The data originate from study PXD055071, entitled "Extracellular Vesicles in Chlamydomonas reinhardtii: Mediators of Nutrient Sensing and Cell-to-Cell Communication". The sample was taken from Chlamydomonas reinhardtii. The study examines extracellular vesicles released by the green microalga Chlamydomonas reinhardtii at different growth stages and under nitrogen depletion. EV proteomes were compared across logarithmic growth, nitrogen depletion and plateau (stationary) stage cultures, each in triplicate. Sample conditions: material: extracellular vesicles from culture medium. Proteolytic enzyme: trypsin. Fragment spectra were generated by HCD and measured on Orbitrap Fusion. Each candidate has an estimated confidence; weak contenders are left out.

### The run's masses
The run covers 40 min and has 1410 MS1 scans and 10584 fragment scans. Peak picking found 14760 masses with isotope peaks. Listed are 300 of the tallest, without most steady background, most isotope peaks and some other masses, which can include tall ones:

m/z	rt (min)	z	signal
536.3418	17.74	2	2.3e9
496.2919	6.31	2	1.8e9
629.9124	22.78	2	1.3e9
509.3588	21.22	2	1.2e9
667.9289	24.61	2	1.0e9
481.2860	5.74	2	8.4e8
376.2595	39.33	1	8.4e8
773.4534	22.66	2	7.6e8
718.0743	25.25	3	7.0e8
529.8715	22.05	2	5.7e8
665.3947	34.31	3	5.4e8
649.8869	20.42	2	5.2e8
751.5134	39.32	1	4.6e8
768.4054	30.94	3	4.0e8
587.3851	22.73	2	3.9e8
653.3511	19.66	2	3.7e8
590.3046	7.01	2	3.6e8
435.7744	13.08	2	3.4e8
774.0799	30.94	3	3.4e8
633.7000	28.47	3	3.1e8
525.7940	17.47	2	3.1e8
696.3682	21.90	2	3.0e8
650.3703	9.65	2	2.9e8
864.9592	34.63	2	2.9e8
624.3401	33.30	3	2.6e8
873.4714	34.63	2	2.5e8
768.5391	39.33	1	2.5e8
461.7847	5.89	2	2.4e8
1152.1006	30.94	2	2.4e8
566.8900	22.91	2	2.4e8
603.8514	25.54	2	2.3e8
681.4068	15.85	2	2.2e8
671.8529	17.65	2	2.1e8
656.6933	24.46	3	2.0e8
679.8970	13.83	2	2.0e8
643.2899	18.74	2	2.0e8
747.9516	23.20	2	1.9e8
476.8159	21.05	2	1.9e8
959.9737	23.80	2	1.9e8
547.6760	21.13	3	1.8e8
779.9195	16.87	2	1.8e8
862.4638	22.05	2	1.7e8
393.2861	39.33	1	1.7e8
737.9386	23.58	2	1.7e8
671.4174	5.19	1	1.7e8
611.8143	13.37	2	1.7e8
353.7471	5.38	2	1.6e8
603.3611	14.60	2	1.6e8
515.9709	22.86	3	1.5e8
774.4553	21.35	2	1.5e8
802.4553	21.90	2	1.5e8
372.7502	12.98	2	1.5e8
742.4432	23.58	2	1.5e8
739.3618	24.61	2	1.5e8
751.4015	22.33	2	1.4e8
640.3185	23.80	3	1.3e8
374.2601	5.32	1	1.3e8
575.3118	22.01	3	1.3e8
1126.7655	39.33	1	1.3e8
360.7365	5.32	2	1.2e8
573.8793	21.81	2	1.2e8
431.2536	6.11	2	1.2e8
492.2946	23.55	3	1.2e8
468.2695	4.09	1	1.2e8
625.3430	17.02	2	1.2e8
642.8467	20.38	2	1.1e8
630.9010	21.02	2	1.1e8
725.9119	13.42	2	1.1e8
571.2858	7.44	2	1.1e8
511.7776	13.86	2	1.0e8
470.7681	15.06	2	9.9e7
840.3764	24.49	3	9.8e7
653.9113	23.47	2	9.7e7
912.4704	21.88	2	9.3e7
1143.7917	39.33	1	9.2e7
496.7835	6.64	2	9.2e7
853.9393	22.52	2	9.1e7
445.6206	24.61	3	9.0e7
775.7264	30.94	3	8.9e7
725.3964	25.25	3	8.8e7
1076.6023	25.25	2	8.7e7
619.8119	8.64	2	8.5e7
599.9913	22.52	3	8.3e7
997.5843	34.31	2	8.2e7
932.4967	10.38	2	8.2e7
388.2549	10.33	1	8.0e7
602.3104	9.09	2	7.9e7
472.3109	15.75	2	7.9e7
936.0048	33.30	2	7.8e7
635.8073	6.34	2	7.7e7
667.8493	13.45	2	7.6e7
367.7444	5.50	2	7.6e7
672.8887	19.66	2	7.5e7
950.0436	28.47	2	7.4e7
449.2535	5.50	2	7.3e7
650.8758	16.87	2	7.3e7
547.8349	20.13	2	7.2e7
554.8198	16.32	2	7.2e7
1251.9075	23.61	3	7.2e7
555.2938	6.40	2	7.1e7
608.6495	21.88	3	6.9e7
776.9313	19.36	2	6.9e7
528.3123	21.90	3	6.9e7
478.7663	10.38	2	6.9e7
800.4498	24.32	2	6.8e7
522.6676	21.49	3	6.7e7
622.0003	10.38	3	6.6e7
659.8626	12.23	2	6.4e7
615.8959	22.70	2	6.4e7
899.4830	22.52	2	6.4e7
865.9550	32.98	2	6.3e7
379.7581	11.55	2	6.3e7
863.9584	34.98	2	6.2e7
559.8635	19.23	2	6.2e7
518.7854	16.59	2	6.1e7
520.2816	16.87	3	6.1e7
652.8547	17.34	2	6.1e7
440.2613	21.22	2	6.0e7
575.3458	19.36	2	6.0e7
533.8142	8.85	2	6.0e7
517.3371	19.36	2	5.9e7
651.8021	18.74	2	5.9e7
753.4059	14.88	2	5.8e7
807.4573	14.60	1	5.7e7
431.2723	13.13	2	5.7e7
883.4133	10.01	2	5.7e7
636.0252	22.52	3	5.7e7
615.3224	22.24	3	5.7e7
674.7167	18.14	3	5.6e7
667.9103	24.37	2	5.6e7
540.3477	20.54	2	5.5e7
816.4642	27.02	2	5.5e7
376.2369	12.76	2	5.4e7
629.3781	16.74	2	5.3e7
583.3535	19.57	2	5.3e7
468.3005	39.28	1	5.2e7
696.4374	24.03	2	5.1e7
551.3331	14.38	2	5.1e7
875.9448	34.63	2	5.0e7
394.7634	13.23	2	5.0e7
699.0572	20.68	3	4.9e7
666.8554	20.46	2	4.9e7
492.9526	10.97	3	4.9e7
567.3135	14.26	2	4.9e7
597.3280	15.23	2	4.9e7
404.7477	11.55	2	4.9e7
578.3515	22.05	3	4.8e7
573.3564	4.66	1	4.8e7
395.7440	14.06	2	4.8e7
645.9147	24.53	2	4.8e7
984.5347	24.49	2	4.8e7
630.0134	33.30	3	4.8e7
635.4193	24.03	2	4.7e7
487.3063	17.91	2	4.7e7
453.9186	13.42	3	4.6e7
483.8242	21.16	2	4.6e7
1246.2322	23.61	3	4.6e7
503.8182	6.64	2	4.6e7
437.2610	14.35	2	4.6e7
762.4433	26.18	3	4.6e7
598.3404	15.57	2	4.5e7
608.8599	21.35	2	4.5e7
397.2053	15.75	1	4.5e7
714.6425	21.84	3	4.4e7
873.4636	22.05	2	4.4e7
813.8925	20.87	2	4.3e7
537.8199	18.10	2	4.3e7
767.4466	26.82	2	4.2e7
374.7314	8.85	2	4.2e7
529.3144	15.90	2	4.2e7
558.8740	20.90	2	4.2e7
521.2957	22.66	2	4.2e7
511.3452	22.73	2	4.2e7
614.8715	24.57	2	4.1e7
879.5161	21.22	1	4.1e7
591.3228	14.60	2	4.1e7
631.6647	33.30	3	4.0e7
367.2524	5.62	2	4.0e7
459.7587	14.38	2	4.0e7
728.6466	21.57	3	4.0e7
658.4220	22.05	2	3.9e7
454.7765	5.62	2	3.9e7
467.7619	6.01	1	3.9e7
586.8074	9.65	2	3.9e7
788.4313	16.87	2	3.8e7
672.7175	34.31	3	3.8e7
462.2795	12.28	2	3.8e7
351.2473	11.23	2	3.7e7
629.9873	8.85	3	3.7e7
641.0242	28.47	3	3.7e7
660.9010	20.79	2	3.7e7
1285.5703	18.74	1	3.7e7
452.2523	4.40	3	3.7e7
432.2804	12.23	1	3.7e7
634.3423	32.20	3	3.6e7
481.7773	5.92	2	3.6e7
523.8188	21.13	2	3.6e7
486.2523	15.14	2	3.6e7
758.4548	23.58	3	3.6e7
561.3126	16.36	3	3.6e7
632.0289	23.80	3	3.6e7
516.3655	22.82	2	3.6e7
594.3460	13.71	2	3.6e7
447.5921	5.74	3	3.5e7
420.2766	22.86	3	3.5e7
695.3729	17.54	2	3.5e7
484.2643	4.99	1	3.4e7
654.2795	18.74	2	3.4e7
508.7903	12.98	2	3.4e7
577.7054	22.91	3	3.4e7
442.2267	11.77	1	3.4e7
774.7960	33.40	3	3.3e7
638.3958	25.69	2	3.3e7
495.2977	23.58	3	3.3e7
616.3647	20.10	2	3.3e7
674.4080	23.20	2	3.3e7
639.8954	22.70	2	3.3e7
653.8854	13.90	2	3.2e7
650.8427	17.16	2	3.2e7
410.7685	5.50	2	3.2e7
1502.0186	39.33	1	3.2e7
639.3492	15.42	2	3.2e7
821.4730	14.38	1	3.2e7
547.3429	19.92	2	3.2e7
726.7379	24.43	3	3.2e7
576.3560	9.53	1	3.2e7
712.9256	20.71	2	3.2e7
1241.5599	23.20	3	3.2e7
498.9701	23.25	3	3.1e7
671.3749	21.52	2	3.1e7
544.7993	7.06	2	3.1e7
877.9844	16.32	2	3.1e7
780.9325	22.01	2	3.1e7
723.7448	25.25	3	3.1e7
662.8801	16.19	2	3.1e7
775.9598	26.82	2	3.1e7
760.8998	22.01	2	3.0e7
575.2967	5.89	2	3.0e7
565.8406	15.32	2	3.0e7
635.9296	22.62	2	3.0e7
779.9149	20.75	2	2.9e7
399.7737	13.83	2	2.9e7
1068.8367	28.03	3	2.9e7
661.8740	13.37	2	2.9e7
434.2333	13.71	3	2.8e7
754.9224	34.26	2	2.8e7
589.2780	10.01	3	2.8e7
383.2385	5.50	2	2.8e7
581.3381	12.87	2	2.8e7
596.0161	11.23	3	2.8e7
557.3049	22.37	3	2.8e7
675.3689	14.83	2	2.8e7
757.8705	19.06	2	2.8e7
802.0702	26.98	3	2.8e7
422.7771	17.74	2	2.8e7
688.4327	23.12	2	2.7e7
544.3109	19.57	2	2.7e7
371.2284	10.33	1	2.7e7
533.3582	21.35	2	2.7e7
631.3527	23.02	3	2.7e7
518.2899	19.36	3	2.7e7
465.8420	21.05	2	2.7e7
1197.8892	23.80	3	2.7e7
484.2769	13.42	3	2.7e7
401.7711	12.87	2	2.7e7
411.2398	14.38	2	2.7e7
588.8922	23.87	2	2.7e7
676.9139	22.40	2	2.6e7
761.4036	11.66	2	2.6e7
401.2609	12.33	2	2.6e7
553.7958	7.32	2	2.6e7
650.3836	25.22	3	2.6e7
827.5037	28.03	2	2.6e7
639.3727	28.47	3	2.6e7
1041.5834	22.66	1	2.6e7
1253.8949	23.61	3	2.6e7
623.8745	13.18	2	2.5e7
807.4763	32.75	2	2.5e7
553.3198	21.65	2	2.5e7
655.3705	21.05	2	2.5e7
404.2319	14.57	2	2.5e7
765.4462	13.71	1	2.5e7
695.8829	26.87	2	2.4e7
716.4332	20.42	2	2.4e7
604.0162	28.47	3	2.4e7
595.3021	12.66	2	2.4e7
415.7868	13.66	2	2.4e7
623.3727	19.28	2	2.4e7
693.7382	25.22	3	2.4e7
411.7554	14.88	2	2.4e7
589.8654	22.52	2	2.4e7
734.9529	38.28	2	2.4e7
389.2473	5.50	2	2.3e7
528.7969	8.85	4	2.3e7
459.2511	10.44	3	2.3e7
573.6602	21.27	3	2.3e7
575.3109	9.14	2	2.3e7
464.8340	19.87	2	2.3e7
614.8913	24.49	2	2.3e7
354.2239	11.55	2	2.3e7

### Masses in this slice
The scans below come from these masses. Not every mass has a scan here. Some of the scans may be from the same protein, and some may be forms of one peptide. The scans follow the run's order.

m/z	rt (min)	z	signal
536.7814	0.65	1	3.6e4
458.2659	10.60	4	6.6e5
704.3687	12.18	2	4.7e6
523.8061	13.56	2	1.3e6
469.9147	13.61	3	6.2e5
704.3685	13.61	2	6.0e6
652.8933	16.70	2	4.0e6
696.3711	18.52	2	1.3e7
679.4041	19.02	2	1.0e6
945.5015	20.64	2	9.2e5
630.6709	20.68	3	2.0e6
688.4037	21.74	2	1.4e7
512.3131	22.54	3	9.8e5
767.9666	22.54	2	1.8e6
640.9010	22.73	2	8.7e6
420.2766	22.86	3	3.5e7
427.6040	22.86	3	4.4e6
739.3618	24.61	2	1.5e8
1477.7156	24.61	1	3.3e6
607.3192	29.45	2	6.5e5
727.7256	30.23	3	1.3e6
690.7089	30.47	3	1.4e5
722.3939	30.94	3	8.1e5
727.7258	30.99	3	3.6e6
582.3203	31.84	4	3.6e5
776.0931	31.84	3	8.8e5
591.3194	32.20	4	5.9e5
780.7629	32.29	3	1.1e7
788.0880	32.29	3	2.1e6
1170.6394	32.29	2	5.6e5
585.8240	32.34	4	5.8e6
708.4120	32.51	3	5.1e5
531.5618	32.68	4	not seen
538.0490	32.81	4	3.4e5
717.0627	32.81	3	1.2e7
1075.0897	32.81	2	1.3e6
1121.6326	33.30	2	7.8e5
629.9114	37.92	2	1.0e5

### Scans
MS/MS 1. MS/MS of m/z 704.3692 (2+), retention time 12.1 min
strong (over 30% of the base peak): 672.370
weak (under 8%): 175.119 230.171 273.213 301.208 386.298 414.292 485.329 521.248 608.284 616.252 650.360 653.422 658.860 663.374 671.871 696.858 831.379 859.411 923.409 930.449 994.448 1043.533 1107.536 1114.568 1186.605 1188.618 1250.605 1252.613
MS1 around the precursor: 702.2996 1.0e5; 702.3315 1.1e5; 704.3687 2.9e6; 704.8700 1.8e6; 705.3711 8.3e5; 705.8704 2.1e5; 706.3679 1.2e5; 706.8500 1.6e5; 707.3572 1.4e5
Peak identities:
y(1) 175.12
y(5) 521.25
y(6) 608.28
y(9) 923.41
y(10) 994.45
y(11) 1107.54
b(1) 301.21
b(2) 414.29
b(3) 485.33
b(5) 653.42
y(9)-CH4SO 859.41
y(10)-CH4SO 930.45
y(11)-CH4SO 1043.53
a(1) 273.21
a(2) 386.30
precursor-CH4SO^2 672.37
tag ion 230.17
Possible peptides:
#1 (tmt)-AIAPAM(ox)SSMAGR, 98%

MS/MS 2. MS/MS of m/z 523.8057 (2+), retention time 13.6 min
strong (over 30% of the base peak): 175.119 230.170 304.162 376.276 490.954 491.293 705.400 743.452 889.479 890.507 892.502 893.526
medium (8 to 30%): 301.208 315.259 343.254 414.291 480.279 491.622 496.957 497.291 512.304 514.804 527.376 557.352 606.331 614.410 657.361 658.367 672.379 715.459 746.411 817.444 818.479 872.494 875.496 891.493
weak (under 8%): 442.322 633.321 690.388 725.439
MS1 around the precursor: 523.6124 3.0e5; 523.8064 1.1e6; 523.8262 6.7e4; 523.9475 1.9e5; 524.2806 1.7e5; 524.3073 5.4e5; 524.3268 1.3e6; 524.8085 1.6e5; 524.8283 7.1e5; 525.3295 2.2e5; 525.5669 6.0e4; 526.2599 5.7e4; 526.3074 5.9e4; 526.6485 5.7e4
Peak identities:
y(1) 175.12
y(2) 304.16
y(5) 633.32
y(6) 746.41
b(1) 301.21
b(2) 414.29
b(3) 527.38
b(4) 614.41
b(5) 743.45
b(6) 872.49
b(5)-H2O 725.44
a(5) 715.46
precursor-H2O^2 514.80
tag ion 230.17
Possible peptides:
#1 (tmt)-ALLSEER, 99%

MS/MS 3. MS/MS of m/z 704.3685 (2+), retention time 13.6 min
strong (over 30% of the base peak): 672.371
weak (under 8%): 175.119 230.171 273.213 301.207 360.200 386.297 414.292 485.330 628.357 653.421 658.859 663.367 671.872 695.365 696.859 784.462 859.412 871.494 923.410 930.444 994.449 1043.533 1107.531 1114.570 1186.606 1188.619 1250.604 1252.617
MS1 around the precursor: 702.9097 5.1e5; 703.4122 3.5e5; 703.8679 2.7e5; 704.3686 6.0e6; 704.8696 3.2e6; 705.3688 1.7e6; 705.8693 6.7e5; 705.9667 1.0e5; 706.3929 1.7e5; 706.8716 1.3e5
Same precursor as scan 1. A modification may sit on another residue here, which would move the fragments between the two sites. Shared peaks include scan 1's b(1), b(2), b(3), b(5), y(1), y(9), y(10) and y(11).
Peak identities:
y(1) 175.12
y(9) 923.41
y(10) 994.45
y(11) 1107.53
b(1) 301.21
b(2) 414.29
b(3) 485.33
b(5) 653.42
b(6) 784.46
b(7) 871.49
y(9)-CH4SO 859.41
y(10)-CH4SO 930.44
y(11)-CH4SO 1043.53
a(1) 273.21
a(2) 386.30
precursor-CH4SO^2 672.37
precursor-H2O^2 695.37
tag ion 230.17
Possible peptides:
#1 (tmt)-AIAPAMSSM(ox)AGR, 99%

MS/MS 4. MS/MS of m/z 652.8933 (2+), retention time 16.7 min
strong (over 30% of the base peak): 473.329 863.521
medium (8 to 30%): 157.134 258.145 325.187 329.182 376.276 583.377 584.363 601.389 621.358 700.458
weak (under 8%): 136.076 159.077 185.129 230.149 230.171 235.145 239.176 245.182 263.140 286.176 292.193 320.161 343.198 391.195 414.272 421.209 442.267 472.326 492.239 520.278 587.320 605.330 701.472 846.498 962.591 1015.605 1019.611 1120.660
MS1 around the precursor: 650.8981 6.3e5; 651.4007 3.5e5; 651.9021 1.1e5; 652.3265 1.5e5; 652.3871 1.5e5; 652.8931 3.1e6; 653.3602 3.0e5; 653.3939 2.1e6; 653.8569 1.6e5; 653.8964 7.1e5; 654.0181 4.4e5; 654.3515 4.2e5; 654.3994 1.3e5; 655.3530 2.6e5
Peak identities:
y(1) 376.28
y(2) 473.33
y(3) 601.39
y(4) 700.46
y(5) 863.52
y(6) 962.59
y(7) 1019.61
y(8) 1120.66
b(2) 185.13
b(3) 286.18
b(4) 343.20
b(5) 442.27
b(6) 605.33
y(3)-H2O 583.38
y(3)-NH3 584.36
y(5)-NH3 846.50
b(4)-H2O 325.19
b(6)-H2O 587.32
a(2) 157.13
a(5) 414.27
internal TG 159.08
internal VY-CO 235.15
internal TGV 258.15
internal VY 263.14
internal GVY 320.16
internal YVQ 391.20
internal TGVY 421.21
immonium Y 136.08
tag ion 230.17
Possible peptides:
#1 AITGVYVQPK(tmt), 99%

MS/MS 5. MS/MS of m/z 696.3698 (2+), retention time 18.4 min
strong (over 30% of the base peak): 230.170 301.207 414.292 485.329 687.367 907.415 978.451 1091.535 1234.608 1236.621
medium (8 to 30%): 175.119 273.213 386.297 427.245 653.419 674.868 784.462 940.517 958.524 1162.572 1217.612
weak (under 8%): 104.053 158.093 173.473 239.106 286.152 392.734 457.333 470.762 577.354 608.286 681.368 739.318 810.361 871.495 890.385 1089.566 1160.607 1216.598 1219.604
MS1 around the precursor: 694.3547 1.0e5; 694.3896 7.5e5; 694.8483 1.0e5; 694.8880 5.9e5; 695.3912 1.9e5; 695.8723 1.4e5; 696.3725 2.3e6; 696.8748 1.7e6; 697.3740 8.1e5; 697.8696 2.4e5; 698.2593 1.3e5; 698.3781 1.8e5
Relative to scan 3, the neutral mass is about 16.00 Da lighter. Recurring here: scan 3's b(1), b(2), b(3), b(5), b(6), b(7) and y(1). Shifted by that mass: scan 3's y(9) to 907.42, y(10) to 978.45, y(11) to 1091.54.
Peak identities:
y(1) 175.12
y(6) 608.29
y(7) 739.32
y(8) 810.36
y(9) 907.42
y(10) 978.45
y(11) 1091.54
b(1) 301.21
b(2) 414.29
b(3) 485.33
b(5) 653.42
b(6) 784.46
b(7) 871.50
b(8) 958.52
b(9) 1089.57
b(10) 1160.61
y(1)-NH3 158.09
y(3)-NH3 286.15
y(9)-NH3 890.39
b(8)-H2O 940.52
a(1) 273.21
a(2) 386.30
a(3) 457.33
precursor-H2O^2 687.37
immonium M 104.05
tag ion 230.17
Possible peptides:
#1 (tmt)-AIAPAMSSMAGR, 99%

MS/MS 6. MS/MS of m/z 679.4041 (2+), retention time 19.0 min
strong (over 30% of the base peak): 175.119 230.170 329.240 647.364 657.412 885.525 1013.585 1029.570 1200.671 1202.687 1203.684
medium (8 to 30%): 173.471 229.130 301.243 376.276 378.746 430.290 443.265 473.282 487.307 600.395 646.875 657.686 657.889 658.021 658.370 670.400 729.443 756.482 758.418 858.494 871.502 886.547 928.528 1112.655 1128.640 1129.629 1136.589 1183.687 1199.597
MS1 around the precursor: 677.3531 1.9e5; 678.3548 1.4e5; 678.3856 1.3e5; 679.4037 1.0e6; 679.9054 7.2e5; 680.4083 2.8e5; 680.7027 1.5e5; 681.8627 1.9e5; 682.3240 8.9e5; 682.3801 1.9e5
Peak identities:
y(1) 175.12
y(4) 473.28
y(7) 758.42
y(8) 871.50
y(9) 928.53
y(10) 1029.57
b(1) 329.24
b(2) 430.29
b(3) 487.31
b(4) 600.40
b(5) 657.41
b(6) 756.48
b(7) 885.53
b(8) 1013.59
b(9) 1112.66
b(10) 1183.69
y(2)-NH3 229.13
a(1) 301.24
precursor-H2O^2 670.40
tag ion 230.17
Possible peptides:
#1 (tmt)-VTGLGVEQVAR, 99%

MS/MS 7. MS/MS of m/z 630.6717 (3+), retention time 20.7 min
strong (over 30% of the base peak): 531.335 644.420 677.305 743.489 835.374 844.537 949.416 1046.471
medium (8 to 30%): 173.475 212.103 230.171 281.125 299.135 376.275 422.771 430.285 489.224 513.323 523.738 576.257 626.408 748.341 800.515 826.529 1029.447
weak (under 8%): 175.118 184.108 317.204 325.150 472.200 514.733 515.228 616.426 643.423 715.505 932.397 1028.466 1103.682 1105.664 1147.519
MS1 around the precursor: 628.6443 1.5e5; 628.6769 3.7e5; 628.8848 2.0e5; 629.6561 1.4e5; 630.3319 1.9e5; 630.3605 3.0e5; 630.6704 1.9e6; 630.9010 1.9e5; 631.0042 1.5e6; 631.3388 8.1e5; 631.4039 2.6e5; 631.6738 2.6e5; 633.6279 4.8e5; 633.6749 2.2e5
Peak identities:
y(1) 175.12
y(4) 489.22
y(5) 576.26
y(6) 677.31
y(7) 748.34
y(8) 835.37
y(9) 949.42
y(10) 1046.47
y(10)^2 523.74
y(11) 1147.52
b(1) 317.20
b(2) 430.29
b(3) 531.34
b(4) 644.42
b(5) 743.49
b(6) 844.54
y(4)-NH3 472.20
y(9)-NH3 932.40
y(10)-H2O 1028.47
y(10)-NH3 1029.45
y(10)-H2O^2 514.73
y(10)-NH3^2 515.23
b(3)-H2O 513.32
b(4)-H2O 626.41
b(6)-H2O 826.53
a(4) 616.43
internal PN-CO 184.11
internal PN 212.10
internal PNS-H2O 281.13
internal PNS 299.14
tag ion 230.17
Possible peptides:
#1 (tmt)-SITLVTPNSATSPC(cam)GR, 99%

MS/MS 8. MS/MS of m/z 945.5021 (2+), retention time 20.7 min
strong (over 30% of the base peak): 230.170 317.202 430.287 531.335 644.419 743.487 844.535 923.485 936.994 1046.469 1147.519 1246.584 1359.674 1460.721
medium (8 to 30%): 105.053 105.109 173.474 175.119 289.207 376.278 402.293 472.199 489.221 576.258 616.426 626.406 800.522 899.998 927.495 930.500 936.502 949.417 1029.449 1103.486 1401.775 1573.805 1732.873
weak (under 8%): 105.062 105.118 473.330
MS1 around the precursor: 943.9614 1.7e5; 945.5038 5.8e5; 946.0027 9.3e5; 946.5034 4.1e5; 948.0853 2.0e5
Same neutral mass as scan 7, at another charge and at about the same time. Recurring here: scan 7's b(5), b(6), y(1), y(4), y(5), y(9), y(10) and y(11).
Peak identities:
y(1) 175.12
y(4) 489.22
y(5) 576.26
y(9) 949.42
y(10) 1046.47
y(11) 1147.52
y(12) 1246.58
y(13) 1359.67
y(14) 1460.72
y(15) 1573.81
b(1) 317.20
b(2) 430.29
b(3) 531.34
b(4) 644.42
b(5) 743.49
b(6) 844.54
b(12) 1401.78
y(4)-NH3 472.20
y(10)-NH3 1029.45
b(4)-H2O 626.41
a(1) 289.21
a(2) 402.29
a(4) 616.43
precursor-H2O^2 936.50
precursor-NH3^2 936.99
tag ion 230.17
Possible peptides:
#1 (tmt)-SITLVTPNSATSPC(cam)GR, 99%

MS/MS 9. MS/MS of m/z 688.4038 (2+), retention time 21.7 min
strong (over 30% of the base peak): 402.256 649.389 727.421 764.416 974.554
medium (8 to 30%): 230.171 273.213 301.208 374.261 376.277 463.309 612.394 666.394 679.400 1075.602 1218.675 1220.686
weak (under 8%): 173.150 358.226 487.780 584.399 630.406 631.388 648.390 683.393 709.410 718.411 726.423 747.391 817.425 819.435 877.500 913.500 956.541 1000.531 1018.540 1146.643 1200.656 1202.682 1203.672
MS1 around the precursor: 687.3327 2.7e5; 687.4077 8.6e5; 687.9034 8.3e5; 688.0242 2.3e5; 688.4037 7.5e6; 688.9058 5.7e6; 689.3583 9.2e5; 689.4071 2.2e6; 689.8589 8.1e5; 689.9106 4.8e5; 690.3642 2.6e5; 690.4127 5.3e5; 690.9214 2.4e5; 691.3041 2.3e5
Peak identities:
y(1) 376.28
y(2) 463.31
y(3) 649.39
y(4) 764.42
y(5) 877.50
y(6) 974.55
y(6)^2 487.78
y(7) 1075.60
b(1) 301.21
b(2) 402.26
b(4) 612.39
b(5) 727.42
b(6) 913.50
b(7) 1000.53
y(4)-NH3 747.39
y(6)-H2O 956.54
b(5)-H2O 709.41
a(1) 273.21
a(2) 374.26
a(4) 584.40
precursor-H2O^2 679.40
tag ion 230.17
Possible peptides:
#1 (tmt)-ATPLN(deam)WSK(tmt), 99%

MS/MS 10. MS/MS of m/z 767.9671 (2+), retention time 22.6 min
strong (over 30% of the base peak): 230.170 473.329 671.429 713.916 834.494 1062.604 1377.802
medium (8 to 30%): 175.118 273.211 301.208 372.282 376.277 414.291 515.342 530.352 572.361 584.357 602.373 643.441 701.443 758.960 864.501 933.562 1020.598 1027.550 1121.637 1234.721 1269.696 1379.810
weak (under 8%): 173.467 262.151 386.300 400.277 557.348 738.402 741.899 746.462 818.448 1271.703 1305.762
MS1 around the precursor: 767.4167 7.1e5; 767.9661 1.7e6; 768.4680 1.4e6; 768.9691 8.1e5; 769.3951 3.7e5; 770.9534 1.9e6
Peak identities:
y(1) 376.28
y(2) 473.33
y(3) 602.37
y(4) 701.44
y(5) 864.50
y(7) 1020.60
y(8) 1121.64
y(9) 1234.72
b(1) 301.21
b(2) 414.29
b(3) 515.34
b(4) 572.36
b(5) 671.43
b(6) 834.49
b(7) 933.56
b(8) 1062.60
y(3)-H2O 584.36
a(1) 273.21
a(2) 386.30
precursor-H2O^2 758.96
tag ion 230.17
Possible peptides:
#1 (tmt)-AITGVYVQ(deam)PK(tmt), 99%

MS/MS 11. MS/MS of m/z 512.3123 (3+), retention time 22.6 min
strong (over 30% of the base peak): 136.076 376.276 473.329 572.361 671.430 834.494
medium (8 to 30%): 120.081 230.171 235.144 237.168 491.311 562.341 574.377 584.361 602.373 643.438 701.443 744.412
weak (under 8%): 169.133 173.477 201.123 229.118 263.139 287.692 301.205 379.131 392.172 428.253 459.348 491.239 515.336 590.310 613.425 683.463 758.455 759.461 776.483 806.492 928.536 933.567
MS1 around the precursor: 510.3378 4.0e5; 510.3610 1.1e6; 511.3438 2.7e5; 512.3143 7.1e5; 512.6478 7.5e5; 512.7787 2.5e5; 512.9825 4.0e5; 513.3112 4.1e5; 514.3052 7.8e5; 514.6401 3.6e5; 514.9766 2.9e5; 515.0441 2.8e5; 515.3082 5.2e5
Same neutral mass as scan 10, in a different charge state and at about the same time. Shared peaks include scan 10's b(4), b(5), b(6), b(7), y(1), y(2), y(3) and y(4).
Peak identities:
y(1) 376.28
y(2) 473.33
y(2)^2 237.17
y(3) 602.37
y(4) 701.44
b(1) 301.21
b(3) 515.34
b(4) 572.36
b(5) 671.43
b(6) 834.49
b(7) 933.57
y(3)-H2O 584.36
a(5) 643.44
internal VQ(deam)-CO 201.12
internal VQ(deam) 229.12
internal VY-CO 235.14
internal VY 263.14
immonium Y 136.08
tag ion 230.17
Possible peptides:
#1 (tmt)-AITGVYVQ(deam)PK(tmt), 99%

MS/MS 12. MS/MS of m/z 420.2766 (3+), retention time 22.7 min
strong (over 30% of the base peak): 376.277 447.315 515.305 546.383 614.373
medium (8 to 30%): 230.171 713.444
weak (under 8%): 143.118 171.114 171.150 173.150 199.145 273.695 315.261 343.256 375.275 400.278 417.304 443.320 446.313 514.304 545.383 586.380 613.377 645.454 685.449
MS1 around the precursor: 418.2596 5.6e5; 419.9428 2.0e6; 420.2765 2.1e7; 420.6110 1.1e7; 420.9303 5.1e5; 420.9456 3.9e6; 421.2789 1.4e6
Peak identities:
y(1) 376.28
y(2) 447.32
y(3) 546.38
y(3)^2 273.70
y(4) 645.45
b(1) 343.26
b(2) 400.28
b(3) 515.31
b(4) 614.37
b(5) 713.44
a(1) 315.26
a(4) 586.38
a(5) 685.45
internal VA-CO 143.12
internal VA 171.11
internal VV-CO 171.15
internal VV 199.15
tag ion 230.17
Possible peptides:
#1 (tmt)-LGDVVVAK(tmt), 99%

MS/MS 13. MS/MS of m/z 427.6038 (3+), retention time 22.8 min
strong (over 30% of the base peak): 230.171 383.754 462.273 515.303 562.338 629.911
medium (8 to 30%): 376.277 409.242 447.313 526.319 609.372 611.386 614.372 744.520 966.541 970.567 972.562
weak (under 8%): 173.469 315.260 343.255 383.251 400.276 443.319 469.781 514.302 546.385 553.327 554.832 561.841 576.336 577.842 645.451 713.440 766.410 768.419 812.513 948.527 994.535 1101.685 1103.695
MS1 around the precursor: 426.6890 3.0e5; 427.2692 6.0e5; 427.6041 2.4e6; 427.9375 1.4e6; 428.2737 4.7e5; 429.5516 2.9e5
Peak identities:
y(1) 376.28
y(2) 447.31
y(3) 546.39
y(4) 645.45
y(5) 744.52
y(7)^2 469.78
b(1) 343.26
b(2) 400.28
a(1) 315.26
tag ion 230.17
Possible peptides:
#1 (tmt)-LGDVVVAK(tmt) with a sodium ion in place of a proton (+21.982 Da); the site is not settled, 40%

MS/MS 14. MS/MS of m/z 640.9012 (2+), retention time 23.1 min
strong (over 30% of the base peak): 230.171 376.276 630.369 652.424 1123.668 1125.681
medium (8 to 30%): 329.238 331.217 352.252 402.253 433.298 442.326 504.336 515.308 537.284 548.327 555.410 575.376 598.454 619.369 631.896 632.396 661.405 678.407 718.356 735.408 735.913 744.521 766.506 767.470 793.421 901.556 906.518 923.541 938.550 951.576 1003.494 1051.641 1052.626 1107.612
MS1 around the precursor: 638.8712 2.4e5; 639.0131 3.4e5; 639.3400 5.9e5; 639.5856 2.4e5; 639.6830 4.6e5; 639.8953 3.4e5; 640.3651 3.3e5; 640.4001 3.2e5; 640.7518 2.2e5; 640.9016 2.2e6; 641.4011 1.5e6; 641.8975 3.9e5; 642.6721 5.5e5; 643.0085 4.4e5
Peak identities:
y(1) 376.28
y(5) 744.52
y(7) 938.55
b(3) 537.28
precursor-H2O^2 631.90
precursor-NH3^2 632.40
tag ion 230.17
Possible peptides:
#1 (tmt)-LGDVVVAK(tmt) with a sodium ion in place of a proton (+21.982 Da) (unlocalised), 90%

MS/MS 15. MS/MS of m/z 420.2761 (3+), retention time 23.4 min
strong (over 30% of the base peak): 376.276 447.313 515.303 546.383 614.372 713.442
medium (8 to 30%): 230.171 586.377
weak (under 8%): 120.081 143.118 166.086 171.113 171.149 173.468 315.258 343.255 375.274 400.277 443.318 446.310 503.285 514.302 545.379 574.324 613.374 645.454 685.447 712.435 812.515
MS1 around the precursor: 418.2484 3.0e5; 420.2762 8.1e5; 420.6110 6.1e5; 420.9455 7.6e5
Same precursor as scan 12. Shared peaks include that scan's b(2), b(3), b(4), b(5), y(1), y(2), y(3) and y(4).
Peak identities:
y(1) 376.28
y(2) 447.31
y(3) 546.38
y(4) 645.45
b(1) 343.26
b(2) 400.28
b(3) 515.30
b(4) 614.37
b(5) 713.44
b(6) 812.52
a(1) 315.26
a(4) 586.38
a(5) 685.45
internal VA-CO 143.12
internal VA 171.11
tag ion 230.17
Possible peptides:
#1 (tmt)-LGDVVVAK(tmt), 99%

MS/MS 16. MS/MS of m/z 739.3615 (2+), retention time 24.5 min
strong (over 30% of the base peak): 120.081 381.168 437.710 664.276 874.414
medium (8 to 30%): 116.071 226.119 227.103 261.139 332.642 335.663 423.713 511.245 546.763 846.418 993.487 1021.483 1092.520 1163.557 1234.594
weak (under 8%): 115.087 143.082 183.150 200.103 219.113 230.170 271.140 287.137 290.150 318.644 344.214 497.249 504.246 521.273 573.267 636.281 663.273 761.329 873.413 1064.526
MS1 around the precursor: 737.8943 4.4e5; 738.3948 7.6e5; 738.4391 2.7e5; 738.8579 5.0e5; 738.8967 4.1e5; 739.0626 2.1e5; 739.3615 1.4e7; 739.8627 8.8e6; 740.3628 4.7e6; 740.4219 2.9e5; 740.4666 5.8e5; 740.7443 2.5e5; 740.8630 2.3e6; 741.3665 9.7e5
Peak identities:
y(1) 116.07
b(1) 344.21
b(2) 504.25
b(3) 664.28
b(4) 761.33
b(5) 874.41
b(6) 1021.48
b(7) 1092.52
b(8) 1163.56
b(9) 1234.59
y(2)-H2O 226.12
y(2)-NH3 227.10
a(3) 636.28
a(5) 846.42
a(6) 993.49
a(7) 1064.53
internal AA-CO 115.09
internal AA 143.08
internal AQ 200.10
internal FA 219.11
internal AAQ 271.14
internal FAA 290.15
immonium F 120.08
tag ion 230.17
Possible peptides:
#1 (tmt)-NC(cam)C(cam)PLFAAAQP, 99%

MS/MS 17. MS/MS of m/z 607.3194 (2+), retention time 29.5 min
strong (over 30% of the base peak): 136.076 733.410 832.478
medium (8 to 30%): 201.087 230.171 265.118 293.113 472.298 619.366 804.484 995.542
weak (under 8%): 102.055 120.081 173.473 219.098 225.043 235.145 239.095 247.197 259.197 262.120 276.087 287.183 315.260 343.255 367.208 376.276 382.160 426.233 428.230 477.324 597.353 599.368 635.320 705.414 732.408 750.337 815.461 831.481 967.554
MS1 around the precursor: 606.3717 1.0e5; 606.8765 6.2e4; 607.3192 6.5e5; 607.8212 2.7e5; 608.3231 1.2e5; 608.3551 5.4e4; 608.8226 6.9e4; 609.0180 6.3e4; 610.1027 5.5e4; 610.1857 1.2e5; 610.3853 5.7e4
Peak identities:
y(2) 219.10
y(3) 382.16
b(1) 343.26
b(2) 472.30
b(3) 619.37
b(4) 733.41
b(5) 832.48
b(6) 995.54
y(2)-H2O 201.09
a(1) 315.26
a(4) 705.41
a(5) 804.48
internal FN 262.12
internal YE-CO 265.12
internal YE 293.11
immonium E 102.06
immonium F 120.08
immonium Y 136.08
tag ion 230.17
Possible peptides:
#1 (tmt)-IEFNVYEA, 99%

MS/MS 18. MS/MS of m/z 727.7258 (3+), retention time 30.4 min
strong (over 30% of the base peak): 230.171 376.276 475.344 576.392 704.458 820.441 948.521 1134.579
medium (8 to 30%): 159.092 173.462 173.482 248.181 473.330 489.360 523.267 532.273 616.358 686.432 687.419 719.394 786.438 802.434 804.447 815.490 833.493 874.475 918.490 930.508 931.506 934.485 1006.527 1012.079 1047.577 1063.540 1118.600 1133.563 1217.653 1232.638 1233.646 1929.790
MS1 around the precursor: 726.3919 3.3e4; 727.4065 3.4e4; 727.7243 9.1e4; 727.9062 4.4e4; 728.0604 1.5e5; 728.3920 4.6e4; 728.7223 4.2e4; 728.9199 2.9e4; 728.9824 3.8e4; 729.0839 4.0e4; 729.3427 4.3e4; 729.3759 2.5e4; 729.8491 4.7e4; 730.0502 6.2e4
Peak identities:
y(1) 376.28
y(2) 475.34
y(3) 576.39
y(4) 704.46
y(5) 833.49
y(6) 948.52
b(4) 719.39
b(5) 820.44
b(6) 1006.53
b(7) 1063.54
b(8) 1134.58
b(9) 1233.65
y(4)-NH3 687.42
y(5)-H2O 815.49
y(6)-H2O 930.51
b(5)-H2O 802.43
immonium W 159.09
tag ion 230.17
y(6)-H2O 13C 931.51
Possible peptides:
#1 (tmt)-W(diox)LSATWGAVDEQTVK(tmt), 70%

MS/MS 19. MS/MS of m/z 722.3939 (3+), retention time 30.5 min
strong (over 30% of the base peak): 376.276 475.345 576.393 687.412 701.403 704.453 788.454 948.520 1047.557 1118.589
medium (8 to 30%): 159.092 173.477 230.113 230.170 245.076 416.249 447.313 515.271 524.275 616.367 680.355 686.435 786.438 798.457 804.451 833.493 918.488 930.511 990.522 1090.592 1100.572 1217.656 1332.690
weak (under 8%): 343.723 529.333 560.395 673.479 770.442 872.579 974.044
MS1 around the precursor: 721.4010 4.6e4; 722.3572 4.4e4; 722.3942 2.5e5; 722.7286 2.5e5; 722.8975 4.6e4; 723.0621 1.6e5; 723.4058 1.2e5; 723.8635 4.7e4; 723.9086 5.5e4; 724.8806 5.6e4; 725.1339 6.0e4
Peak identities:
y(1) 376.28
y(2) 475.35
y(3) 576.39
y(4) 704.45
y(5) 833.49
y(6) 948.52
b(1) 416.25
b(2) 529.33
b(3) 616.37
b(4) 687.41
b(5) 788.45
b(6) 990.52
b(7) 1047.56
b(8) 1118.59
b(9) 1217.66
b(10) 1332.69
y(4)-H2O 686.44
y(4)-H2O^2 343.72
y(6)-H2O 930.51
y(10)-H2O^2 680.36
b(5)-H2O 770.44
b(8)-H2O 1100.57
a(8) 1090.59
internal QT 230.11
internal DE 245.08
immonium W 159.09
tag ion 230.17
Possible peptides:
#1 (tmt)-WLSATW(ox)GAVDEQTVK(tmt), 75%

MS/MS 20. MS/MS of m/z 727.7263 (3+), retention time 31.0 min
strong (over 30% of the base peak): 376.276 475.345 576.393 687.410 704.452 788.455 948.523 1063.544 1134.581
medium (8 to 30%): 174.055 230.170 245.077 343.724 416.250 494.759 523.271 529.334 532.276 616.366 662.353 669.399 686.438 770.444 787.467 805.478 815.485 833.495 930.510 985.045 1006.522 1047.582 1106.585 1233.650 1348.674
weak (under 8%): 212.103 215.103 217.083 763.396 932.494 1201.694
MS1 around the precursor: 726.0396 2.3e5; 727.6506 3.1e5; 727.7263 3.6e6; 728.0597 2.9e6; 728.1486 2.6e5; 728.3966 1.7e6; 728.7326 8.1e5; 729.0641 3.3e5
Peak identities:
y(1) 376.28
y(2) 475.35
y(3) 576.39
y(4) 704.45
y(5) 833.50
y(6) 948.52
y(7) 1047.58
b(1) 416.25
b(2) 529.33
b(3) 616.37
b(4) 687.41
b(5) 788.46
b(6) 1006.52
b(7) 1063.54
b(8) 1134.58
b(9) 1233.65
b(10) 1348.67
y(4)-H2O 686.44
y(4)-H2O^2 343.72
y(5)-H2O 815.49
y(6)-H2O 930.51
b(4)-H2O 669.40
b(5)-H2O 770.44
a(8) 1106.59
internal VD 215.10
internal DE-CO 217.08
internal DE 245.08
tag ion 230.17
Possible peptides:
#1 (tmt)-WLSATW(diox)GAVDEQTVK(tmt), 90%

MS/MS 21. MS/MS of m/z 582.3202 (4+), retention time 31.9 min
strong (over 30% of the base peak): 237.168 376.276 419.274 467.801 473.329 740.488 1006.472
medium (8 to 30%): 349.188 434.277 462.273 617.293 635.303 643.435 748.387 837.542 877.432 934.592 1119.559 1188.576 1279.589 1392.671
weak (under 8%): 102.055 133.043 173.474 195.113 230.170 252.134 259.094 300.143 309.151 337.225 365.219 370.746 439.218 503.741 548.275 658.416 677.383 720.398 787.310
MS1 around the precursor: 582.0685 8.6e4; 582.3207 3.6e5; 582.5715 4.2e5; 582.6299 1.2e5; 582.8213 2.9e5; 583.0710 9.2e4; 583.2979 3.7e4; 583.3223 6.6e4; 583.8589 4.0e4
Peak identities:
y(1) 376.28
y(2) 473.33
y(2)^2 237.17
y(4) 643.44
y(5) 740.49
y(5)^2 370.75
y(6) 837.54
y(6)^2 419.27
y(7) 934.59
y(7)^2 467.80
b(3) 548.28
b(4) 635.30
b(5) 748.39
b(6) 877.43
b(7) 1006.47
b(8) 1119.56
b(9) 1279.59
b(10) 1392.67
b(4)-H2O 617.29
internal PP 195.11
internal PPG 252.13
internal EE 259.09
internal PPPG 349.19
internal PPGL 365.22
internal PPPGL 462.27
immonium E 102.06
immonium C(cam) 133.04
tag ion 230.17
Possible peptides:
#1 (tmt)-GC(cam)TSLEELC(cam)IPPPGLPK(tmt), 99%

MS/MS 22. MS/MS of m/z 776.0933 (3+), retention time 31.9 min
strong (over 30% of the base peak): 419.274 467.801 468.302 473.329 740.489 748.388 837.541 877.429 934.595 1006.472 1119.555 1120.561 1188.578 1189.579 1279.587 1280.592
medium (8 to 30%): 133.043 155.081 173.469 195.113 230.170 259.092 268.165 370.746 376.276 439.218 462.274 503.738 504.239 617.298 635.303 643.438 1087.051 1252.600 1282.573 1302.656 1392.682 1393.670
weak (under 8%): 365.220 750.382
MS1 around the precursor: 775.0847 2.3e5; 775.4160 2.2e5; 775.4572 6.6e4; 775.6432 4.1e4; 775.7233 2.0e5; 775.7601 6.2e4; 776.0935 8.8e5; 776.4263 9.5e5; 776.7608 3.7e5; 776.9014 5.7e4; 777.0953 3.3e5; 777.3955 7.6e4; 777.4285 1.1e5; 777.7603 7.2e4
The same neutral mass as scan 21, in a different charge state and at about the same time. The peaks in common include that scan's y(2), y(4), y(5), y(5)^2, y(6), y(6)^2, y(7) and y(7)^2.
Peak identities:
y(1) 376.28
y(2) 473.33
y(4) 643.44
y(5) 740.49
y(5)^2 370.75
y(6) 837.54
y(6)^2 419.27
y(7) 934.60
y(7)^2 467.80
b(4) 635.30
b(5) 748.39
b(6) 877.43
b(7) 1006.47
b(8) 1119.56
b(9) 1279.59
b(10) 1392.68
b(4)-H2O 617.30
internal PG 155.08
internal PP 195.11
internal EE 259.09
internal PGL 268.17
internal PPGL 365.22
internal PPPGL 462.27
immonium C(cam) 133.04
tag ion 230.17
y(7)^2 13C 468.30
b(8) 13C 1120.56
b(9) 13C 1280.59
Possible peptides:
#1 (tmt)-GC(cam)TSLEELC(cam)IPPPGLPK(tmt), 99%

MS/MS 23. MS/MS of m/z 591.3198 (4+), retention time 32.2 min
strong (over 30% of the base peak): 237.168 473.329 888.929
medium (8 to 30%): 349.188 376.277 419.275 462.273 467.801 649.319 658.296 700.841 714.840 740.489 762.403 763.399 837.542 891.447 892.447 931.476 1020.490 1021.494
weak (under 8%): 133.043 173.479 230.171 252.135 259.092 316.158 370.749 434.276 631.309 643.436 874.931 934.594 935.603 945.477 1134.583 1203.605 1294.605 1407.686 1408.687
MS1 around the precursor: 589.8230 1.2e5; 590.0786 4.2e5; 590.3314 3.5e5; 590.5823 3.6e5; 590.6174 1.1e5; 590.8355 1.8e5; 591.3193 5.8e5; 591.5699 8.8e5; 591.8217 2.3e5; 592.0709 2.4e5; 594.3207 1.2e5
Peak identities:
y(1) 376.28
y(2) 473.33
y(2)^2 237.17
y(4) 643.44
y(5) 740.49
y(5)^2 370.75
y(6) 837.54
y(6)^2 419.28
y(7) 934.59
y(7)^2 467.80
b(4) 649.32
b(5) 762.40
b(6) 891.45
b(4)-H2O 631.31
internal PPG 252.14
internal PPPG 349.19
internal PPPGL 462.27
immonium C(cam) 133.04
tag ion 230.17
b(6) 13C 892.45
y(7) 13C 935.60
Possible peptides:
#1 (tmt)-GC(cam)TTLEELC(cam)IPPPGLPK(tmt), carrying a sodium ion in place of a proton (+21.982 Da) at an undetermined site, 90%

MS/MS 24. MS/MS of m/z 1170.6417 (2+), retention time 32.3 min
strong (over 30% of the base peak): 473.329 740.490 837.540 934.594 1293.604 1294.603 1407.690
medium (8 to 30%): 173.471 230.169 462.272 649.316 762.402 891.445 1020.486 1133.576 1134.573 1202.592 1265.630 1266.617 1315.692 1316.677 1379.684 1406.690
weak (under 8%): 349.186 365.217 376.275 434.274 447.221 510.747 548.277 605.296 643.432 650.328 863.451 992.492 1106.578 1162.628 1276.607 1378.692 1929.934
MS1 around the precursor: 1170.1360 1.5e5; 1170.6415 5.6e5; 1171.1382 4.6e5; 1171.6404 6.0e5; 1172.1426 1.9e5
Compared with scan 23, this peptide measures about 21.98 Da lighter. Shared peaks include that scan's b(5), b(6), y(1), y(2), y(4), y(5), y(6) and y(7).
Peak identities:
y(1) 376.28
y(2) 473.33
y(4) 643.43
y(5) 740.49
y(6) 837.54
y(7) 934.59
b(2) 447.22
b(3) 548.28
b(4) 649.32
b(5) 762.40
b(6) 891.45
b(7) 1020.49
b(8) 1133.58
b(9) 1293.60
b(10) 1406.69
a(6) 863.45
a(7) 992.49
a(10) 1378.69
internal PPPG 349.19
internal PPGL 365.22
internal PPPGL 462.27
tag ion 230.17
b(8) 13C 1134.57
b(9) 13C 1294.60
Possible peptides:
#1 (tmt)-GC(cam)TTLEELC(cam)IPPPGLPK(tmt), 99%

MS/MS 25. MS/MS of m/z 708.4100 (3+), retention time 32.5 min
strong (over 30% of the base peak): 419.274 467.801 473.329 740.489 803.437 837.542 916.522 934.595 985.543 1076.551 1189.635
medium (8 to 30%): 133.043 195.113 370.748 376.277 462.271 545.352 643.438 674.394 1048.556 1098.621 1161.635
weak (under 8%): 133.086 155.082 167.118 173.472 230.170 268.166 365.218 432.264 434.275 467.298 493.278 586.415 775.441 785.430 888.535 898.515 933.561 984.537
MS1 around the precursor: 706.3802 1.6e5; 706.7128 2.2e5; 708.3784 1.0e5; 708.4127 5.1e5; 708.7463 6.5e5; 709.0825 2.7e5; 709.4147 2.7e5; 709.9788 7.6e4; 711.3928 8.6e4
Against scan 24, this peptide measures about 217.06 Da lighter. The peaks in common include that scan's y(1), y(2), y(4), y(5), y(6) and y(7). Moved by the same mass: scan 24's b(4) to 432.26 (b(2) here), b(5) to 545.35 (b(3) here), b(6) to 674.39 (b(4) here), b(7) to 803.44 (b(5) here), b(8) to 916.52 (b(6) here).
Peak identities:
y(1) 376.28
y(2) 473.33
y(3) 586.42
y(4) 643.44
y(5) 740.49
y(5)^2 370.75
y(6) 837.54
y(6)^2 419.27
y(7) 934.60
y(7)^2 467.80
b(2) 432.26
b(3) 545.35
b(4) 674.39
b(5) 803.44
b(6) 916.52
b(7) 1076.55
b(8) 1189.64
b(5)-H2O 785.43
b(6)-H2O 898.52
a(5) 775.44
a(7) 1048.56
a(8) 1161.64
internal PG 155.08
internal PP-CO 167.12
internal PP 195.11
internal PGL 268.17
internal PPGL 365.22
internal PPPGL 462.27
immonium C(cam) 133.04
tag ion 230.17
Possible peptides:
#1 (tmt)-TTLEELC(cam)IPPPGLPK(tmt), 99%

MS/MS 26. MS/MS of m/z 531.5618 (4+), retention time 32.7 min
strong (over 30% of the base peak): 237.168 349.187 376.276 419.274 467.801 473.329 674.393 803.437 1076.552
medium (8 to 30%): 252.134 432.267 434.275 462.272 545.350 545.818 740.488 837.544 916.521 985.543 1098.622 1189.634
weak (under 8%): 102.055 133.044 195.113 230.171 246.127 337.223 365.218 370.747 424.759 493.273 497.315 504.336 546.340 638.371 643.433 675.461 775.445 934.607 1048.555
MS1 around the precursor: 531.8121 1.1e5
The same neutral mass as scan 25, at another charge and at about the same time. Recurring here: scan 25's y(1), y(2), y(4), y(5), y(5)^2, y(6), y(6)^2 and y(7)^2.
Peak identities:
y(1) 376.28
y(2) 473.33
y(2)^2 237.17
y(4) 643.43
y(5) 740.49
y(5)^2 370.75
y(6) 837.54
y(6)^2 419.27
y(7)^2 467.80
b(2) 432.27
b(3) 545.35
b(4) 674.39
b(5) 803.44
b(6) 916.52
b(7) 1076.55
b(8) 1189.63
a(5) 775.45
a(7) 1048.56
internal PP 195.11
internal PPG 252.13
internal PPPG 349.19
internal PPGL 365.22
internal PPPGL 462.27
immonium E 102.06
immonium C(cam) 133.04
tag ion 230.17
Possible peptides:
#1 (tmt)-TTLEELC(cam)IPPPGLPK(tmt), 99%

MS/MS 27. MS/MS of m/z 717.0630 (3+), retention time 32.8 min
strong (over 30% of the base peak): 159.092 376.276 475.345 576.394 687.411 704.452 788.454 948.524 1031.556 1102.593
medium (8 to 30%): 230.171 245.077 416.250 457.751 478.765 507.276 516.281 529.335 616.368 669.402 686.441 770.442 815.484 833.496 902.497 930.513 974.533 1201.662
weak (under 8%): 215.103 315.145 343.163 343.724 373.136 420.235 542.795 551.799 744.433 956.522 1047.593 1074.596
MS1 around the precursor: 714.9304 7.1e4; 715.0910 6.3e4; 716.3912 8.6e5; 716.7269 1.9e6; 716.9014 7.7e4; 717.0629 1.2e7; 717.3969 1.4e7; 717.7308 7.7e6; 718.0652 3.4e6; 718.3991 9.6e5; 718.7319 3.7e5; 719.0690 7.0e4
Compared with scan 20, this peptide measures about 31.99 Da lighter. Recurring here: that scan's b(5), y(1), y(2), y(3), y(4), y(5), y(6) and y(7). Moved by the same mass: that scan's b(6) to 974.53, b(7) to 1031.56, b(8) to 1102.59, b(9) to 1201.66.
Peak identities:
y(1) 376.28
y(2) 475.35
y(3) 576.39
y(4) 704.45
y(5) 833.50
y(6) 948.52
y(7) 1047.59
b(1) 416.25
b(2) 529.34
b(3) 616.37
b(4) 687.41
b(5) 788.45
b(6) 974.53
b(7) 1031.56
b(8) 1102.59
b(9) 1201.66
y(4)-H2O 686.44
y(4)-H2O^2 343.72
y(5)-H2O 815.48
y(6)-H2O 930.51
b(5)-H2O 770.44
b(6)-H2O 956.52
a(8) 1074.60
internal VD 215.10
internal DE 245.08
internal WGA 315.15
internal GAVD 343.16
internal DEQ 373.14
immonium W 159.09
tag ion 230.17
Possible peptides:
#1 (tmt)-WLSATWGAVDEQTVK(tmt), 99%

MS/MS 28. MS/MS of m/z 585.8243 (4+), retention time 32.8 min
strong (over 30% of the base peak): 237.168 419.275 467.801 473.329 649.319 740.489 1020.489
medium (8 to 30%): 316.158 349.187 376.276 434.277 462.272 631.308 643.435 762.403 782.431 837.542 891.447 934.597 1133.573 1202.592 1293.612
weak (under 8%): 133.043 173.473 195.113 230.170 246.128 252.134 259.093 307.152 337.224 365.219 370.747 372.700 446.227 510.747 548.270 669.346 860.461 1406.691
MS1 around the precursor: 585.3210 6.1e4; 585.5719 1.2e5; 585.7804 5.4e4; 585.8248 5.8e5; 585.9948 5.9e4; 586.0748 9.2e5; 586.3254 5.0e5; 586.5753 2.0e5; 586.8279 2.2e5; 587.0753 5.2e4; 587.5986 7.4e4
The same neutral mass as scan 24, in a different charge state. Recurring here: that scan's b(9), b(10), y(1), y(2), y(4), y(5), y(6) and y(7).
Peak identities:
y(1) 376.28
y(2) 473.33
y(2)^2 237.17
y(4) 643.44
y(5) 740.49
y(5)^2 370.75
y(6) 837.54
y(6)^2 419.28
y(7) 934.60
y(7)^2 467.80
b(3) 548.27
b(4) 649.32
b(5) 762.40
b(6) 891.45
b(7) 1020.49
b(8) 1133.57
b(9) 1293.61
b(10) 1406.69
b(4)-H2O 631.31
internal PP 195.11
internal PPG 252.13
internal EE 259.09
internal PPPG 349.19
internal PPGL 365.22
internal PPPGL 462.27
immonium C(cam) 133.04
tag ion 230.17
Possible peptides:
#1 (tmt)-GC(cam)TTLEELC(cam)IPPPGLPK(tmt), 99%

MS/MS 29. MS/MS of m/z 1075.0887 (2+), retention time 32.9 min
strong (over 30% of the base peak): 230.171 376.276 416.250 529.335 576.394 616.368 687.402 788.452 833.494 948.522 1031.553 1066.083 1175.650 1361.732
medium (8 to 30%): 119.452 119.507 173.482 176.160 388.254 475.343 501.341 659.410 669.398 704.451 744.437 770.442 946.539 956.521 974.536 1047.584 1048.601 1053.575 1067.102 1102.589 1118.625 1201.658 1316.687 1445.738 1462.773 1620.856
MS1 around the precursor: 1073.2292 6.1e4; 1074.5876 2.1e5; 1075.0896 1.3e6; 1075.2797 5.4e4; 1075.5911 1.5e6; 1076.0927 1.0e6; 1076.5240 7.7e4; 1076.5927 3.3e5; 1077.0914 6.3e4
The same neutral mass as scan 27, in a different charge state and at about the same time. The peaks in common include scan 27's b(9), y(1), y(2), y(3), y(4), y(5), y(6) and y(7).
Peak identities:
y(1) 376.28
y(2) 475.34
y(3) 576.39
y(4) 704.45
y(5) 833.49
y(6) 948.52
y(7) 1047.58
y(8) 1118.63
y(9) 1175.65
y(10) 1361.73
y(11) 1462.77
y(13) 1620.86
b(1) 416.25
b(2) 529.34
b(3) 616.37
b(4) 687.40
b(5) 788.45
b(6) 974.54
b(7) 1031.55
b(8) 1102.59
b(9) 1201.66
b(10) 1316.69
b(11) 1445.74
b(4)-H2O 669.40
b(5)-H2O 770.44
b(6)-H2O 956.52
a(1) 388.25
a(2) 501.34
a(4) 659.41
a(6) 946.54
precursor-H2O^2 1066.08
tag ion 230.17
Possible peptides:
#1 (tmt)-WLSATWGAVDEQTVK(tmt), 99%

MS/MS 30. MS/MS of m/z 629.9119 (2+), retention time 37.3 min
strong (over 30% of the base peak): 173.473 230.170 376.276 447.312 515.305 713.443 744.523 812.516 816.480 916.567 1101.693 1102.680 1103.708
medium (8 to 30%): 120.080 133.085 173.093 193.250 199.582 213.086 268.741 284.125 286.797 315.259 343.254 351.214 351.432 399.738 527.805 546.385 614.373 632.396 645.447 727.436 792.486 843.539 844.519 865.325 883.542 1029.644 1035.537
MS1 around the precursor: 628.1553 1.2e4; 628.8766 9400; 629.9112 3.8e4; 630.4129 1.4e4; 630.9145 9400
Same neutral mass as scan 12, in a different charge state, but 15 min later. Recurring here: that scan's b(1), b(3), b(4), b(5), y(1), y(2), y(3) and y(4).
Peak identities:
y(1) 376.28
y(2) 447.31
y(3) 546.39
y(4) 645.45
y(5) 744.52
y(7) 916.57
b(1) 343.25
b(3) 515.31
b(4) 614.37
b(5) 713.44
b(6) 812.52
b(7) 883.54
a(1) 315.26
tag ion 230.17
Possible peptides:
#1 (tmt)-LGDVVVAK(tmt), 99%

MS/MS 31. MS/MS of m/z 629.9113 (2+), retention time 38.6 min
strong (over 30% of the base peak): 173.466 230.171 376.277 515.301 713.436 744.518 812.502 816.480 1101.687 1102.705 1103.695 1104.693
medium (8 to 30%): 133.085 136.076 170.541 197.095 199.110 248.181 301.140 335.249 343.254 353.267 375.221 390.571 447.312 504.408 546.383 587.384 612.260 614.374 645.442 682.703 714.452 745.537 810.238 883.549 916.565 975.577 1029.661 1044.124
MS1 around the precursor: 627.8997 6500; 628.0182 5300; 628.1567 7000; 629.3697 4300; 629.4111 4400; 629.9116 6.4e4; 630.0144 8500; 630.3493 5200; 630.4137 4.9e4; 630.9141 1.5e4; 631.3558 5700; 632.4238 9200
Same neutral mass as scan 12, in a different charge state, but 16 min later. Shared peaks include that scan's b(1), b(3), b(4), b(5), y(1), y(2), y(3) and y(4).
Peak identities:
y(1) 376.28
y(2) 447.31
y(3) 546.38
y(4) 645.44
y(5) 744.52
y(7) 916.57
b(1) 343.25
b(3) 515.30
b(4) 614.37
b(5) 713.44
b(6) 812.50
b(7) 883.55
tag ion 230.17
Possible peptides:
#1 (tmt)-LGDVVVAK(tmt), 99%

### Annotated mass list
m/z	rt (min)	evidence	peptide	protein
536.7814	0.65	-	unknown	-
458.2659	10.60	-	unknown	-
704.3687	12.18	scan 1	(tmt)-AIAPAM(ox)SSMAGR	Pherophorin-C2 protein (Q3HTK5)
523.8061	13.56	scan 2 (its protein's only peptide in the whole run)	(tmt)-ALLSEER	Uncharacterized protein (A8JDN4) (rests on one peptide)
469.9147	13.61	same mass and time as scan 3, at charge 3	(tmt)-AIAPAMSSM(ox)AGR	Pherophorin-C2 protein (Q3HTK5)
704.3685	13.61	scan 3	(tmt)-AIAPAMSSM(ox)AGR	Pherophorin-C2 protein (Q3HTK5)
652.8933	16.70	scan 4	AITGVYVQPK(tmt)	Pherophorin-C2 protein (Q3HTK5)
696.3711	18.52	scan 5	(tmt)-AIAPAMSSMAGR	Pherophorin-C2 protein (Q3HTK5)
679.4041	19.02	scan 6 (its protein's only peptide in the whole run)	(tmt)-VTGLGVEQVAR	Adenosine deaminase domain-containing protein (A0A2K3DS52) (rests on one peptide)
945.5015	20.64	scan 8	(tmt)-SITLVTPNSATSPC(cam)GR	Pherophorin-C2 protein (Q3HTK5)
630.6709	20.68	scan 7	(tmt)-SITLVTPNSATSPC(cam)GR	Pherophorin-C2 protein (Q3HTK5)
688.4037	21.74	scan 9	(tmt)-ATPLN(deam)WSK(tmt)	Pherophorin-C2 protein (Q3HTK5)
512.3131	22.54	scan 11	(tmt)-AITGVYVQ(deam)PK(tmt)	Pherophorin-C2 protein (Q3HTK5)
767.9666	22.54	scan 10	(tmt)-AITGVYVQ(deam)PK(tmt)	Pherophorin-C2 protein (Q3HTK5)
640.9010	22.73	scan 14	(tmt)-LGDVVVAK(tmt) with a sodium ion in place of a proton (+21.982 Da); the site is not settled	Pherophorin-C2 protein (Q3HTK5)
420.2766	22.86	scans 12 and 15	(tmt)-LGDVVVAK(tmt)	Pherophorin-C2 protein (Q3HTK5)
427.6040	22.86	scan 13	(tmt)-LGDVVVAK(tmt), carrying a sodium ion in place of a proton (+21.982 Da) at an undetermined site (only a guess)	Pherophorin-C2 protein (Q3HTK5), if the peptide is right
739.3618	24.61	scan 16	(tmt)-NC(cam)C(cam)PLFAAAQP	Pherophorin-C2 protein (Q3HTK5)
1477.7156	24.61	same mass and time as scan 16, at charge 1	(tmt)-NC(cam)C(cam)PLFAAAQP	Pherophorin-C2 protein (Q3HTK5)
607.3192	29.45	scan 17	(tmt)-IEFNVYEA	Pherophorin-C2 protein (Q3HTK5)
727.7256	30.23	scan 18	(tmt)-W(diox)LSATWGAVDEQTVK(tmt) (uncertain)	Pherophorin-C2 protein (Q3HTK5), if the peptide is right
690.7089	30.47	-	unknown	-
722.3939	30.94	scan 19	(tmt)-WLSATW(ox)GAVDEQTVK(tmt) (uncertain)	Pherophorin-C2 protein (Q3HTK5), if the peptide is right
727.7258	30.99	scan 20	(tmt)-WLSATW(diox)GAVDEQTVK(tmt)	Pherophorin-C2 protein (Q3HTK5)
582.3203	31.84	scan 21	(tmt)-GC(cam)TSLEELC(cam)IPPPGLPK(tmt)	a variant or close relative of Pherophorin-C2 protein (Q3HTK5)
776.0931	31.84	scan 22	(tmt)-GC(cam)TSLEELC(cam)IPPPGLPK(tmt)	a variant or close relative of Pherophorin-C2 protein (Q3HTK5)
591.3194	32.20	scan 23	(tmt)-GC(cam)TTLEELC(cam)IPPPGLPK(tmt) and a sodium ion in place of a proton (+21.982 Da), position not fixed by the fragments	Pherophorin-C2 protein (Q3HTK5)
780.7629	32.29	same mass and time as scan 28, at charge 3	(tmt)-GC(cam)TTLEELC(cam)IPPPGLPK(tmt)	Pherophorin-C2 protein (Q3HTK5)
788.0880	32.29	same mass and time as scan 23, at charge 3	(tmt)-GC(cam)TTLEELC(cam)IPPPGLPK(tmt) and a sodium ion in place of a proton (+21.982 Da), position not fixed by the fragments	Pherophorin-C2 protein (Q3HTK5)
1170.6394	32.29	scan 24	(tmt)-GC(cam)TTLEELC(cam)IPPPGLPK(tmt)	Pherophorin-C2 protein (Q3HTK5)
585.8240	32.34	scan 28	(tmt)-GC(cam)TTLEELC(cam)IPPPGLPK(tmt)	Pherophorin-C2 protein (Q3HTK5)
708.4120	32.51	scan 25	(tmt)-TTLEELC(cam)IPPPGLPK(tmt)	Pherophorin-C2 protein (Q3HTK5)
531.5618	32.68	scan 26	(tmt)-TTLEELC(cam)IPPPGLPK(tmt)	Pherophorin-C2 protein (Q3HTK5)
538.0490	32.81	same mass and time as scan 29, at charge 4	(tmt)-WLSATWGAVDEQTVK(tmt)	Pherophorin-C2 protein (Q3HTK5)
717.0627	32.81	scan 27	(tmt)-WLSATWGAVDEQTVK(tmt)	Pherophorin-C2 protein (Q3HTK5)
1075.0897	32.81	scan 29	(tmt)-WLSATWGAVDEQTVK(tmt)	Pherophorin-C2 protein (Q3HTK5)
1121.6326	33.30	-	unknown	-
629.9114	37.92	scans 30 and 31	(tmt)-LGDVVVAK(tmt)	Pherophorin-C2 protein (Q3HTK5)

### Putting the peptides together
- Scans 1, 3, 4, 5, 7, 8, 9, 10, 11, 12, 14, 15, 16, 17, 20, 21, 22, 23, 24, 25, 26, 27, 28, 29, 30 and 31: 11 peptides of Pherophorin-C2 protein (Q3HTK5) or of its close relatives. Scans 13, 18 and 19 may belong here too.